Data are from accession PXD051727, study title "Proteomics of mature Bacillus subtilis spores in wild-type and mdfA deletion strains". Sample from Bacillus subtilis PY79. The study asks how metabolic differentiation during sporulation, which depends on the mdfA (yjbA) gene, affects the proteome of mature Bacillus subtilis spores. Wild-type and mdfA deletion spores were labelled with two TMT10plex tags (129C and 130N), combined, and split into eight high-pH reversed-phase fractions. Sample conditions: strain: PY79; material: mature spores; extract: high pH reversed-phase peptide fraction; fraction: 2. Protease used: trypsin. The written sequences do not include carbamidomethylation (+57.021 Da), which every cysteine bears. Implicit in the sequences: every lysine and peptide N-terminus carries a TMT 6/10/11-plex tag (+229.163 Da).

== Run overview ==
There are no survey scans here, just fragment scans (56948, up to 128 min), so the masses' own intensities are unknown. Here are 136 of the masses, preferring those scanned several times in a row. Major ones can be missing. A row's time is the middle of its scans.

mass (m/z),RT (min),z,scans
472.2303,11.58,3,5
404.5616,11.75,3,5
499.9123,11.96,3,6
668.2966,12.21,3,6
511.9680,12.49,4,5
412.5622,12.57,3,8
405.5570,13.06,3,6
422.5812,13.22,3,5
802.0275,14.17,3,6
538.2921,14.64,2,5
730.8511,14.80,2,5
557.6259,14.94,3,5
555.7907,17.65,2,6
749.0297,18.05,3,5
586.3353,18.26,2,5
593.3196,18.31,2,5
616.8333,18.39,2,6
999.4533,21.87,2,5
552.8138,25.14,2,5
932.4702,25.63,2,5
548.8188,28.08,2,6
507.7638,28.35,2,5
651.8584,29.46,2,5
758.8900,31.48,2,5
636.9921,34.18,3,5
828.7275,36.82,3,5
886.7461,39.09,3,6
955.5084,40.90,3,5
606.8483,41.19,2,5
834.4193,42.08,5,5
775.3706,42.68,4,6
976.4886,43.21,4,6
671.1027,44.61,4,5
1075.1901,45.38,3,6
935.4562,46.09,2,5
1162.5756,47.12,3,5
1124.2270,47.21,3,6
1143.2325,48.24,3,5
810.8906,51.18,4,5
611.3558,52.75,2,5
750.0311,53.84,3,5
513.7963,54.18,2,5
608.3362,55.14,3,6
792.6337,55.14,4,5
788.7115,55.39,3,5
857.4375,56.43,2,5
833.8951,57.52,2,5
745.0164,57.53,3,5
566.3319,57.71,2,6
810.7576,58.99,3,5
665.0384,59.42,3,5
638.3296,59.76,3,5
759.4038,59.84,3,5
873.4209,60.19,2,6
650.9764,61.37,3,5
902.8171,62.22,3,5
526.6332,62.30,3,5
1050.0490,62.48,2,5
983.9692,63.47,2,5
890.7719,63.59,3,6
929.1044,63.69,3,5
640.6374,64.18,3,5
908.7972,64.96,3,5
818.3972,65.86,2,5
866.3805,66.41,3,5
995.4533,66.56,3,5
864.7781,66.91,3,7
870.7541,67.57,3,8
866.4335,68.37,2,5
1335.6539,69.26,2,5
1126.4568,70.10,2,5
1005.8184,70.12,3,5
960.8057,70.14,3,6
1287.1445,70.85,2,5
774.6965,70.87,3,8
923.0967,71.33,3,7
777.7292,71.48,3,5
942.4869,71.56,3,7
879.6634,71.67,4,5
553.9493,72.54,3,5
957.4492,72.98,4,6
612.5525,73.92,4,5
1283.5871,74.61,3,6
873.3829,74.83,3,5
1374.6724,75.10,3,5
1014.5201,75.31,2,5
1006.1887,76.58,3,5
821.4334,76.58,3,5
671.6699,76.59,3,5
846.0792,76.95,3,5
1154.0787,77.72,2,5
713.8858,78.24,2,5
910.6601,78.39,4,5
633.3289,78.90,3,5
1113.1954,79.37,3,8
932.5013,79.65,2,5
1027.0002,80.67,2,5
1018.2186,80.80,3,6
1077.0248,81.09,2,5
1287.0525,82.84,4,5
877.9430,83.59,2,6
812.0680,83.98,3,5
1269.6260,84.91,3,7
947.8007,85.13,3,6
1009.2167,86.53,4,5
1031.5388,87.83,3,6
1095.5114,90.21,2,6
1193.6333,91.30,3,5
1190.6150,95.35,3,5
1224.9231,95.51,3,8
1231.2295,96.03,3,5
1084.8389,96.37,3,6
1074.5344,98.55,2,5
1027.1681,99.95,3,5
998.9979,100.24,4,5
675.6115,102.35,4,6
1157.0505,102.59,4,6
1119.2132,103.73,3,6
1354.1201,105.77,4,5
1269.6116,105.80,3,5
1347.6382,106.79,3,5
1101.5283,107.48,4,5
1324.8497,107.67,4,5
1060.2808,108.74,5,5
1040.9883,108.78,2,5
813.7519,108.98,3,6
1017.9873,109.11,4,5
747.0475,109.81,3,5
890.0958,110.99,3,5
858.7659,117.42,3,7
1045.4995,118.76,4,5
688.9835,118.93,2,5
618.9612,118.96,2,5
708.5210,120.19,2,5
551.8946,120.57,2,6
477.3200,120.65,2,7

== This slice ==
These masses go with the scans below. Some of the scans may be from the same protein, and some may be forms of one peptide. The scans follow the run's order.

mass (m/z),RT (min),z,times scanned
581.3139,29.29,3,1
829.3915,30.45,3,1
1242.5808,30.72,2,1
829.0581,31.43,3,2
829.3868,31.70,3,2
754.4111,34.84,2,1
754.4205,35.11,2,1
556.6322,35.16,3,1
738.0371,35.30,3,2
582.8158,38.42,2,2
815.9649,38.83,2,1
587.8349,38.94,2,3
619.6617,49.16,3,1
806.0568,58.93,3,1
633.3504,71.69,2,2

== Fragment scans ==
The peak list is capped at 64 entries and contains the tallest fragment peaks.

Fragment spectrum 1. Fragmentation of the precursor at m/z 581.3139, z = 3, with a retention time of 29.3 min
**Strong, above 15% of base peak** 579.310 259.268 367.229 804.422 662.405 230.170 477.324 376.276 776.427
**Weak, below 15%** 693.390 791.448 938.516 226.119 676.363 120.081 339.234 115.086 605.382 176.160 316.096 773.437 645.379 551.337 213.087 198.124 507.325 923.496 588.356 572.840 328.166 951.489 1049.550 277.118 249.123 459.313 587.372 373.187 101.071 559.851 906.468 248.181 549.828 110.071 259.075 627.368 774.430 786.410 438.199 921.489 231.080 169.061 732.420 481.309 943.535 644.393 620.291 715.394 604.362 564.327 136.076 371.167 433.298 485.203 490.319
Interpreted peaks:
376.276 → y1
477.324 → y2
605.382 → y3
662.405 → y4
791.448 → y5
938.516 → y6
367.229 → b1
579.310 → b3
676.363 → b4
804.422 → b5
951.489 → b6
459.313 → y2-H2O
587.372 → y3-H2O
588.356 → y3-NH3
644.393 → y4-H2O
645.379 → y4-NH3
773.437 → y5-H2O
921.489 → y6-NH3
1049.550 → y7-NH3
786.410 → b5-H2O
339.234 → a1
776.427 → a5
923.496 → a6
198.124 → internal PQ-CO
213.087 → internal PD
226.119 → internal PQ
249.123 → internal FE-CO
277.118 → internal FE
373.187 → internal PQF
438.199 → internal PDPQ
101.071 → imm(Q)
110.071 → imm(H)
120.081 → imm(F)
230.170 → intact tag
Candidate sequences: {"HPDPQFEGQTK": "99%"}
Source protein: DNA gyrase subunit B (gyrB, P05652)

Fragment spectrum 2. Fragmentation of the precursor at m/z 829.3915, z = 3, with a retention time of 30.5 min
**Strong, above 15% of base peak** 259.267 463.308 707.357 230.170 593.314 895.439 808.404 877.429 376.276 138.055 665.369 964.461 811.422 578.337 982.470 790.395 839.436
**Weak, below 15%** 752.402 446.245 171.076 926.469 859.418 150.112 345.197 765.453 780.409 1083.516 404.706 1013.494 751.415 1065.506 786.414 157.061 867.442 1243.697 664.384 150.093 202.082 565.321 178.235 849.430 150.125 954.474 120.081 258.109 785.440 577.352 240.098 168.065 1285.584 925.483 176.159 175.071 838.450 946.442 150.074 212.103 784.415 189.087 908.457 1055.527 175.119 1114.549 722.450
Interpreted peaks:
376.276 → y1
463.308 → y2
578.337 → y3
665.369 → y4
752.402 → y5
839.436 → y6
926.469 → y7
1013.494 → y8
1114.549 → y9
345.197 → b1
446.245 → b2
593.314 → b3
707.357 → b4
808.404 → b5
895.439 → b6
982.470 → b7
1083.516 → b8
908.457 → y7-H2O
790.395 → b5-H2O
877.429 → b6-H2O
964.461 → b7-H2O
1065.506 → b8-H2O
565.321 → a3
780.409 → a5
867.442 → a6
954.474 → a7
1055.527 → a8
157.061 → internal SS-H2O
171.076 → internal TS-H2O
175.071 → internal SS
189.087 → internal TS
202.082 → internal SN
120.081 → imm(F)
230.170 → intact tag
Candidate sequences: {"DTFNTSSTSNSTSSSSSN[+0.9840]SK via the M+1 peak": "80%", "DTFNTSSTSN[+0.9840]STSSSSSN[+0.9840]SK": "10%"}
The 1 Da shift has two readings: isotope or deamidation.
Source protein: Foldase protein PrsA (prsA, P24327)

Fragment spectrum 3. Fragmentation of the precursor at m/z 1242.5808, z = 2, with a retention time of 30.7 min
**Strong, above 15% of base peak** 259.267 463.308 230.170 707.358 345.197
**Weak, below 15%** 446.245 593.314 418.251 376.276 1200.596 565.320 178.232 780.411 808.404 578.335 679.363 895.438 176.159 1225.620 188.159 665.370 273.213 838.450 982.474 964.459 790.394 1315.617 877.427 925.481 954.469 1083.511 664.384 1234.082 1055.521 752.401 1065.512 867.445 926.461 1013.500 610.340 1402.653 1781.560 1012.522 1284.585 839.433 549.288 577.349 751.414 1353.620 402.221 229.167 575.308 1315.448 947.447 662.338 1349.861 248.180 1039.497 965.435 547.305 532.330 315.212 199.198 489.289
Interpreted peaks:
376.276 → y1
463.308 → y2
577.349 → y3
664.384 → y4
751.414 → y5
838.450 → y6
925.481 → y7
1200.596 → y10
345.197 → b1
446.245 → b2
593.314 → b3
707.358 → b4
808.404 → b5
895.438 → b6
982.474 → b7
1083.511 → b8
1284.585 → b10
575.308 → b3-H2O
790.394 → b5-H2O
877.427 → b6-H2O
964.459 → b7-H2O
965.435 → b7-NH3
1065.512 → b8-H2O
1353.620 → b11-H2O
418.251 → a2
565.320 → a3
679.363 → a4
780.411 → a5
867.445 → a6
954.469 → a7
1055.521 → a8
1234.082 → parent-NH3++
230.170 → intact tag
Candidate sequences: {"DTFNTSSTSNSTSSSSSNSK": "90%"}
Source protein: Foldase protein PrsA (prsA, P24327)

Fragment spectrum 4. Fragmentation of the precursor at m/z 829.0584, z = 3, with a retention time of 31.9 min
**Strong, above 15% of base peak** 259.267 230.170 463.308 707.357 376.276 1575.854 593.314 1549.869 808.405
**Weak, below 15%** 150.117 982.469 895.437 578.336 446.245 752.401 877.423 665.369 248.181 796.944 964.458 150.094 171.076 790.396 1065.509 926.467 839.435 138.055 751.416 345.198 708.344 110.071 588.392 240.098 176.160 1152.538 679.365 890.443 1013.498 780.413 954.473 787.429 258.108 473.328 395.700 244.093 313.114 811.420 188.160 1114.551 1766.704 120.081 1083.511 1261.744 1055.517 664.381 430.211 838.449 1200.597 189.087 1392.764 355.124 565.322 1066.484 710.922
Against scan 3, this peptide measures about 1.01 Da heavier. Recurring here: that scan's b3, b4, b5, b6, b7, b8, y1 and y2. Shifted by that mass: that scan's y7 to 926.467.
Interpreted peaks:
376.276 → y1
463.308 → y2
578.336 → y3
665.369 → y4
752.401 → y5
839.435 → y6
926.467 → y7
1013.498 → y8
1114.551 → y9
345.198 → b1
446.245 → b2
593.314 → b3
707.357 → b4
808.405 → b5
895.437 → b6
982.469 → b7
1083.511 → b8
790.396 → b5-H2O
877.423 → b6-H2O
964.458 → b7-H2O
1065.509 → b8-H2O
1066.484 → b8-NH3
1152.538 → b9-H2O
565.322 → a3
679.365 → a4
780.413 → a5
954.473 → a7
1055.517 → a8
171.076 → internal TS-H2O
189.087 → internal TS
120.081 → imm(F)
230.170 → intact tag
Candidate sequences: {"DTFNTSSTSNSTSSSSSN[+0.9840]SK": "99%"}
Source protein: Foldase protein PrsA (prsA, P24327)

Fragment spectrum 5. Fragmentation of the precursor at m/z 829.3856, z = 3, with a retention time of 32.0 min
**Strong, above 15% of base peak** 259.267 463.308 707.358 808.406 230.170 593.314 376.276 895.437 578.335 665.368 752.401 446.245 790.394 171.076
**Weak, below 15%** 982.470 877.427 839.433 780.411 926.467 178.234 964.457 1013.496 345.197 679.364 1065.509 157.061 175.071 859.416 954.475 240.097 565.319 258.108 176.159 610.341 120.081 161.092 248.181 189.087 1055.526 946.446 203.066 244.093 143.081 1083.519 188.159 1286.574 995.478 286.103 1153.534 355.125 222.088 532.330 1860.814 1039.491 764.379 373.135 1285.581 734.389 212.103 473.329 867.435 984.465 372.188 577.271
Relative to scan 4, this peptide measures about 0.98 Da heavier. The peaks in common include that scan's y1, y2, y3, y4, y5, y6, y7 and y8.
Interpreted peaks:
376.276 → y1
463.308 → y2
578.335 → y3
665.368 → y4
752.401 → y5
839.433 → y6
926.467 → y7
1013.496 → y8
345.197 → b1
446.245 → b2
593.314 → b3
707.358 → b4
808.406 → b5
895.437 → b6
982.470 → b7
1083.519 → b8
1285.581 → b10
734.389 → y5-H2O
995.478 → y8-H2O
790.394 → b5-H2O
877.427 → b6-H2O
964.457 → b7-H2O
1065.509 → b8-H2O
565.319 → a3
679.364 → a4
780.411 → a5
954.475 → a7
1055.526 → a8
157.061 → internal SS-H2O
161.092 → internal TS-CO
171.076 → internal TS-H2O
175.071 → internal SS
189.087 → internal TS
203.066 → internal SN[+0.9840]
120.081 → imm(F)
230.170 → intact tag
1286.574 → b10 iso1
Candidate sequences: {"DTFNTSSTSN[+0.9840]STSSSSSN[+0.9840]SK": "95%"}
Source protein: Foldase protein PrsA (prsA, P24327)

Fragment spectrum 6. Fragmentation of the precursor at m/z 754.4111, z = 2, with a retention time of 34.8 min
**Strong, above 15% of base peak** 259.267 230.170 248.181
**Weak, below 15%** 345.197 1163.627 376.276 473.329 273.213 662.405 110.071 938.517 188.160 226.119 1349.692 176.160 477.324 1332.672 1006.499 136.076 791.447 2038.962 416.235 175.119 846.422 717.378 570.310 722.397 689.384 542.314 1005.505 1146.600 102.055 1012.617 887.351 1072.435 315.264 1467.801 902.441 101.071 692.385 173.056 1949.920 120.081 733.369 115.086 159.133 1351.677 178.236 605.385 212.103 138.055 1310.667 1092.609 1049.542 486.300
Compared with scan 1, the neutral mass is about 234.11 Da lighter. The peaks in common include scan 1's y1, y2, y3, y4, y5 and y6. Shifted by that mass: scan 1's b3 to 345.197 (b1 here), b5 to 570.310 (b3 here), b6 to 717.378 (b4 here).
Interpreted peaks:
376.276 → y1
477.324 → y2
605.385 → y3
662.405 → y4
791.447 → y5
938.517 → y6
1163.627 → y8
345.197 → b1
570.310 → b3
717.378 → b4
846.422 → b5
1049.542 → y7-NH3
1146.600 → y8-NH3
542.314 → a3
689.384 → a4
101.071 → imm(Q)
102.055 → imm(E)
120.081 → imm(F)
230.170 → intact tag
Candidate sequences: {"DPQFEGQTK": "99%"}
Source protein: DNA gyrase subunit B (gyrB, P05652)

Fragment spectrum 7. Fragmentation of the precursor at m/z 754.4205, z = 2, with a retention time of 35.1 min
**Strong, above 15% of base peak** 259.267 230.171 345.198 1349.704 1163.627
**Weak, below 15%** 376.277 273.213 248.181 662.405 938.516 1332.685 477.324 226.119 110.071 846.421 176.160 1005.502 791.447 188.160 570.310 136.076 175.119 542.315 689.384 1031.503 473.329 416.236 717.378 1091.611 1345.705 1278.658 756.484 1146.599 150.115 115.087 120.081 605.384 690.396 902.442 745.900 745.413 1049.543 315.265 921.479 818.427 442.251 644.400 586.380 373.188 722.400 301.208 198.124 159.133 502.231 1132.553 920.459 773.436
Same precursor as scan 6 and at about the same time. Recurring here: that scan's b5, y1, y2, y3, y4, y5, y6 and y8.
Interpreted peaks:
376.277 → y1
477.324 → y2
605.384 → y3
662.405 → y4
791.447 → y5
938.516 → y6
1163.627 → y8
345.198 → b1
442.251 → b2
570.310 → b3
717.378 → b4
846.421 → b5
1031.503 → b7
1132.553 → b8
644.400 → y4-H2O
773.436 → y5-H2O
1049.543 → y7-NH3
1146.599 → y8-NH3
542.315 → a3
689.384 → a4
818.427 → a5
745.413 → parent-H2O++
745.900 → parent-NH3++
373.188 → internal PQF
502.231 → internal PQFE
120.081 → imm(F)
230.171 → intact tag
Candidate sequences: {"DPQFEGQTK": "90%"}
Source protein: DNA gyrase subunit B (gyrB, P05652)

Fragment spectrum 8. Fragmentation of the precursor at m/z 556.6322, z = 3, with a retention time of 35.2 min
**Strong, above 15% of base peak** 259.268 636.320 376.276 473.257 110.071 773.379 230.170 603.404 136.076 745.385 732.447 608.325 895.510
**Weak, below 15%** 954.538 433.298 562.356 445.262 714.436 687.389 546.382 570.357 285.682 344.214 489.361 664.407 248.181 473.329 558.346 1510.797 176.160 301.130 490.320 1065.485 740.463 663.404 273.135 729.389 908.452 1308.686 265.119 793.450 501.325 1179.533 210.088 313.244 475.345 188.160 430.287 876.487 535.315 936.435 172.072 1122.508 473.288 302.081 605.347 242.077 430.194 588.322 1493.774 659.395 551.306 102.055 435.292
Interpreted peaks:
376.276 → y1
489.361 → y2
546.382 → y3
603.404 → y4
732.447 → y5
895.510 → y6
344.214 → b1
473.257 → b2
636.320 → b3
773.379 → b4
936.435 → b5
1065.485 → b6
1122.508 → b7
1179.533 → b8
714.436 → y5-H2O
445.262 → a2
608.325 → a3
745.385 → a4
908.452 → a5
273.135 → internal YH-CO
301.130 → internal YH
102.055 → imm(E)
110.071 → imm(H)
136.076 → imm(Y)
230.170 → intact tag
Candidate sequences: {"NEYHYEGGIK": "99%"}
Source protein: DNA gyrase subunit B (gyrB, P05652)

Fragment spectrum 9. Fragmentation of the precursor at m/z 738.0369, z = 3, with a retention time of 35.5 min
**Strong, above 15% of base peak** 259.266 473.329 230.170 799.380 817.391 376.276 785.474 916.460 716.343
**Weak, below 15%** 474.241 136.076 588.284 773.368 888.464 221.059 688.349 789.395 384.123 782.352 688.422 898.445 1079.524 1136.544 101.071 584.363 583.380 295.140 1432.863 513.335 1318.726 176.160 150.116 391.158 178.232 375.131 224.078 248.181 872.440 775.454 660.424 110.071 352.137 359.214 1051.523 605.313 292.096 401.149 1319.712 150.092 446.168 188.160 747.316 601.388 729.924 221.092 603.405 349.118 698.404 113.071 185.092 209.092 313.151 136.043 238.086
Interpreted peaks: nothing assigned
Candidate sequences: unassigned

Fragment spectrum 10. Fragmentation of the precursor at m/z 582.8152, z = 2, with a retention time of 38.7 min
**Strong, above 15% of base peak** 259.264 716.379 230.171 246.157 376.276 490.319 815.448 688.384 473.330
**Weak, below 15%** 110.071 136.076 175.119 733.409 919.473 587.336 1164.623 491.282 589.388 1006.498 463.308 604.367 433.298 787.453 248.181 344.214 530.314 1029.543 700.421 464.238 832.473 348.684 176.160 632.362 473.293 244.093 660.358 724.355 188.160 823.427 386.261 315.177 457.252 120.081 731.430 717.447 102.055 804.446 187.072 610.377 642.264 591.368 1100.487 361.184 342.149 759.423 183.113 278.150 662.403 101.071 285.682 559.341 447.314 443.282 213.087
Interpreted peaks:
175.119 → y1
246.157 → y2
361.184 → y3
344.214 → b1
491.282 → b2
604.367 → b3
733.409 → b4
804.446 → b5
919.473 → b6
587.336 → b3-NH3
716.379 → b4-NH3
1164.623 → parent
102.055 → imm(E)
120.081 → imm(F)
230.171 → intact tag
Candidate sequences: {"NFIEAN[+0.9840]AR": "99%"}
Source protein: DNA gyrase subunit B (gyrB, P05652)

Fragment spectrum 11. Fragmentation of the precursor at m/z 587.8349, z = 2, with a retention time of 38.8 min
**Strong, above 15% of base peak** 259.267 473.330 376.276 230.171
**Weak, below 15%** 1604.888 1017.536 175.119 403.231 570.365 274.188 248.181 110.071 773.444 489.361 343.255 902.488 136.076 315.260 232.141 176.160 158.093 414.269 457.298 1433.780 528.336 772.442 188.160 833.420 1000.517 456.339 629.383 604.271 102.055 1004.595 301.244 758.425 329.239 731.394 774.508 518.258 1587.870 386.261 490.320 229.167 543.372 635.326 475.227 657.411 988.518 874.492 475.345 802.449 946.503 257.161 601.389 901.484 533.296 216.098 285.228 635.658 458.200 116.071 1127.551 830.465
Interpreted peaks:
175.119 → y1
274.188 → y2
403.231 → y3
518.258 → y4
343.255 → b1
456.339 → b2
543.372 → b3
657.411 → b4
772.442 → b5
901.484 → b6
158.093 → y1-NH3
257.161 → y2-NH3
315.260 → a1
102.055 → imm(E)
230.171 → intact tag
Candidate sequences: {"ILSNN[+0.9840]EVR": "90%"}
Source protein: DNA gyrase subunit B (gyrB, P05652)

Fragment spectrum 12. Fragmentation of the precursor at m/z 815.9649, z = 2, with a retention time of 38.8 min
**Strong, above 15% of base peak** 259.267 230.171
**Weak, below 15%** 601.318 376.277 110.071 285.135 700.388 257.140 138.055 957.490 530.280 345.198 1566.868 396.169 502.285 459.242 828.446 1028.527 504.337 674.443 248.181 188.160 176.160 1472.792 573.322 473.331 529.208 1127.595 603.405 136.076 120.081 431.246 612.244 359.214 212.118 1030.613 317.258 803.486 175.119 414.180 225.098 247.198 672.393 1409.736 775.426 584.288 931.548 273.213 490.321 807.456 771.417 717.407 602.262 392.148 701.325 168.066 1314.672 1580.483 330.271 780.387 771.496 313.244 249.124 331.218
Interpreted peaks:
376.277 → y1
504.337 → y2
603.405 → y3
674.443 → y4
803.486 → y5
931.548 → y6
1030.613 → y7
345.198 → b1
459.242 → b2
530.280 → b3
601.318 → b4
700.388 → b5
828.446 → b6
957.490 → b7
1028.527 → b8
1127.595 → b9
584.288 → b4-NH3
431.246 → a2
502.285 → a3
573.322 → a4
672.393 → a5
807.456 → parent-NH3++
230.171 → intact tag
Candidate sequences: {"DNAAVQEAVQK": "99%"}
Source protein: Foldase protein PrsA (prsA, P24327)

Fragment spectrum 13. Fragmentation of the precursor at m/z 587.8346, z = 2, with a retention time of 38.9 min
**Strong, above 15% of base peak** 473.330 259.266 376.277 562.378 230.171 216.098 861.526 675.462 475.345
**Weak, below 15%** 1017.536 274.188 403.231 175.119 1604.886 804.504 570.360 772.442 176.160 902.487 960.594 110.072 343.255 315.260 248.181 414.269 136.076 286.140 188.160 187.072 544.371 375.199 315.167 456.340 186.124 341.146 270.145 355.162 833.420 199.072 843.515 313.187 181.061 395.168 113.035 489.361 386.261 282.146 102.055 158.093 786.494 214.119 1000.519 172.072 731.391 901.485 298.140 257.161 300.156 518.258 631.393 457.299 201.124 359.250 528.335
Same precursor as scan 11 and at about the same time. The peaks in common include scan 11's b1, b2, b5, b6, y1, y2, y3 and y4.
Interpreted peaks:
175.119 → y1
274.188 → y2
403.231 → y3
518.258 → y4
343.255 → b1
456.340 → b2
772.442 → b5
901.485 → b6
158.093 → y1-NH3
257.161 → y2-NH3
315.260 → a1
102.055 → imm(E)
230.171 → intact tag
Candidate sequences: {"ILSNN[+0.9840]EVR": "90%"}
Source protein: DNA gyrase subunit B (gyrB, P05652)

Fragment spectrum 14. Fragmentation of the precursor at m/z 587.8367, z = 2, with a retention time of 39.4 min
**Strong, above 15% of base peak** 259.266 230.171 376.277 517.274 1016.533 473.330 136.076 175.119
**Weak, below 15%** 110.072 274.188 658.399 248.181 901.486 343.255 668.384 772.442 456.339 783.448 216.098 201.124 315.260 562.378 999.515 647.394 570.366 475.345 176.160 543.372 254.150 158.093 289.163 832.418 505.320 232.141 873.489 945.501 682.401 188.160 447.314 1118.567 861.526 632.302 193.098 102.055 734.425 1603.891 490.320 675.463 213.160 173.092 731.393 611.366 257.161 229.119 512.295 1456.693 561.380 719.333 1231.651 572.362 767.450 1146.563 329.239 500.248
The same precursor as scan 11. A modification may sit on another residue here, which would move the fragments between the two sites. The peaks in common include scan 11's b1, b2, b3, b5, b6, y1 and y2.
Interpreted peaks:
175.119 → y1
274.188 → y2
517.274 → y4
632.302 → y5
719.333 → y6
832.418 → y7
343.255 → b1
456.339 → b2
543.372 → b3
658.399 → b4
772.442 → b5
901.486 → b6
158.093 → y1-NH3
257.161 → y2-NH3
500.248 → y4-NH3
315.260 → a1
873.489 → a6
102.055 → imm(E)
230.171 → intact tag
Candidate sequences: {"ILSN[+0.9840]NEVR": "99%"}
Source protein: DNA gyrase subunit B (gyrB, P05652)

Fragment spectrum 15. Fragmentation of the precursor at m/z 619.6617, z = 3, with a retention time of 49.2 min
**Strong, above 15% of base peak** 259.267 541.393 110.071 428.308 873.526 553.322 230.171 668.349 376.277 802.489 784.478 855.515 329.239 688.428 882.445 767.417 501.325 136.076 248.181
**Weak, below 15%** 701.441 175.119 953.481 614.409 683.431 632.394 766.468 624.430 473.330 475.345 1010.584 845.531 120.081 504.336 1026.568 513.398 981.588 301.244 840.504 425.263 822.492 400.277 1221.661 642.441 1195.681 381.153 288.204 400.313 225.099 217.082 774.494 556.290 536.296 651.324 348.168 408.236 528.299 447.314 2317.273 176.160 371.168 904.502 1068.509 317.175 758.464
Interpreted peaks:
175.119 → y1
288.204 → y2
425.263 → y3
553.322 → y5
668.349 → y6
767.417 → y7
882.445 → y8
953.481 → y9
1068.509 → y10
329.239 → b1
428.308 → b2
541.393 → b3
688.428 → b4
904.502 → b6
408.236 → y3-NH3
536.296 → y5-NH3
651.324 → y6-NH3
624.430 → b4-CH4SO
840.504 → b6-CH4SO
1026.568 → b8-CH4SO
301.244 → a1
400.313 → a2
513.398 → a3
217.082 → internal TD
381.153 → internal DGAH
110.071 → imm(H)
230.171 → intact tag
Candidate sequences: {"VVIM[+15.9949]TDADVDGAHIR": "99%"}
Source protein: DNA gyrase subunit B (gyrB, P05652)

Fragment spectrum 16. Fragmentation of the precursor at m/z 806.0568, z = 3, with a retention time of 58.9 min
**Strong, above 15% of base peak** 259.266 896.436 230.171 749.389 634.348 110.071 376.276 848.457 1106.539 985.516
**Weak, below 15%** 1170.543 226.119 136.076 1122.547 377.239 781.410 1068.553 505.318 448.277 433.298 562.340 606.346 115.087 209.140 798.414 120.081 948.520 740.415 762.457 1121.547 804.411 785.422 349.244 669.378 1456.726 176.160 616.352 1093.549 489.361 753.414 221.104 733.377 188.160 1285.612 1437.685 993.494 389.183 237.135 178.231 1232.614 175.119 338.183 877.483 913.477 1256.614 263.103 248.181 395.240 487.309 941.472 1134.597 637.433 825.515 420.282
Interpreted peaks:
376.276 → y1
505.318 → y2
749.389 → y4
848.457 → y5
985.516 → y6
377.239 → b1
448.277 → b2
781.410 → b5
896.436 → b6
993.494 → b7
1121.547 → b8
487.309 → y2-H2O
616.352 → y3-H2O
1068.553 → y7-CH4SO
1456.726 → y10-CH4SO
349.244 → a1
420.282 → a2
753.414 → a5
1093.549 → a8
209.140 → internal HV-CO
226.119 → internal PQ
237.135 → internal HV
263.103 → internal FD
389.183 → internal PQY
110.071 → imm(H)
120.081 → imm(F)
136.076 → imm(Y)
230.171 → intact tag
Candidate sequences: {"FAGEFDPQYM[+15.9949]HVDEEK": "99%"}
Source protein: Uncharacterized protein YdeM (ydeM, P96670)

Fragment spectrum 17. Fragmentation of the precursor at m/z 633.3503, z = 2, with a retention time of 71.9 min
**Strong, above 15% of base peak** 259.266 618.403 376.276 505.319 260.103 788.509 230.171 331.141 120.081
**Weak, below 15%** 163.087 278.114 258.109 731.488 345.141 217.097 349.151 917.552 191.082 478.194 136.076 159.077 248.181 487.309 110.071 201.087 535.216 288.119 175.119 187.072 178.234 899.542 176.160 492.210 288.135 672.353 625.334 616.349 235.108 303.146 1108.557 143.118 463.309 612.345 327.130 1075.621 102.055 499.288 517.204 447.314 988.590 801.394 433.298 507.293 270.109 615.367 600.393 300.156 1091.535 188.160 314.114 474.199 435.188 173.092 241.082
Interpreted peaks: nothing assigned
Candidate sequences: unassigned

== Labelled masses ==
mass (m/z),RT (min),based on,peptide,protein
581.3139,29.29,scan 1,HPDPQFEGQTK,gyrB
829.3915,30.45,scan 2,DTFNTSSTSNSTSSSSSN[+0.9840]SK via the M+1 peak (uncertain),prsA
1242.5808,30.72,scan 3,DTFNTSSTSNSTSSSSSNSK,prsA
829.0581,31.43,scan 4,DTFNTSSTSNSTSSSSSN[+0.9840]SK,prsA
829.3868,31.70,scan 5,DTFNTSSTSN[+0.9840]STSSSSSN[+0.9840]SK,prsA
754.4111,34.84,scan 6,DPQFEGQTK,gyrB
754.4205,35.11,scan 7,DPQFEGQTK,gyrB
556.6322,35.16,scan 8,NEYHYEGGIK,gyrB
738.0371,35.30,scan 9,unassigned,-
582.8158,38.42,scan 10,NFIEAN[+0.9840]AR,gyrB
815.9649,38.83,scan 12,DNAAVQEAVQK,prsA
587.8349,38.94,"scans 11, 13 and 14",ILSN[+0.9840]NEVR,gyrB
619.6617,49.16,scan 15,VVIM[+15.9949]TDADVDGAHIR,gyrB
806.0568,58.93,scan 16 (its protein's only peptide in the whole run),FAGEFDPQYM[+15.9949]HVDEEK,ydeM (rests on one peptide)
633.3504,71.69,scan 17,unassigned,-

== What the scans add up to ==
- Scans 1, 6, 7, 8, 10, 11, 13, 14 and 15: 6 peptides of DNA gyrase subunit B (gyrB, P05652). These scans cover residues 218-227, 331-341, 465-472, 496-510 and 624-631 of its 638 residues.
- Scans 2, 3, 4, 5 and 12: 2 peptides of Foldase protein PrsA (prsA, P24327). These scans cover residues 247-257 and 273-292 of its 292 residues.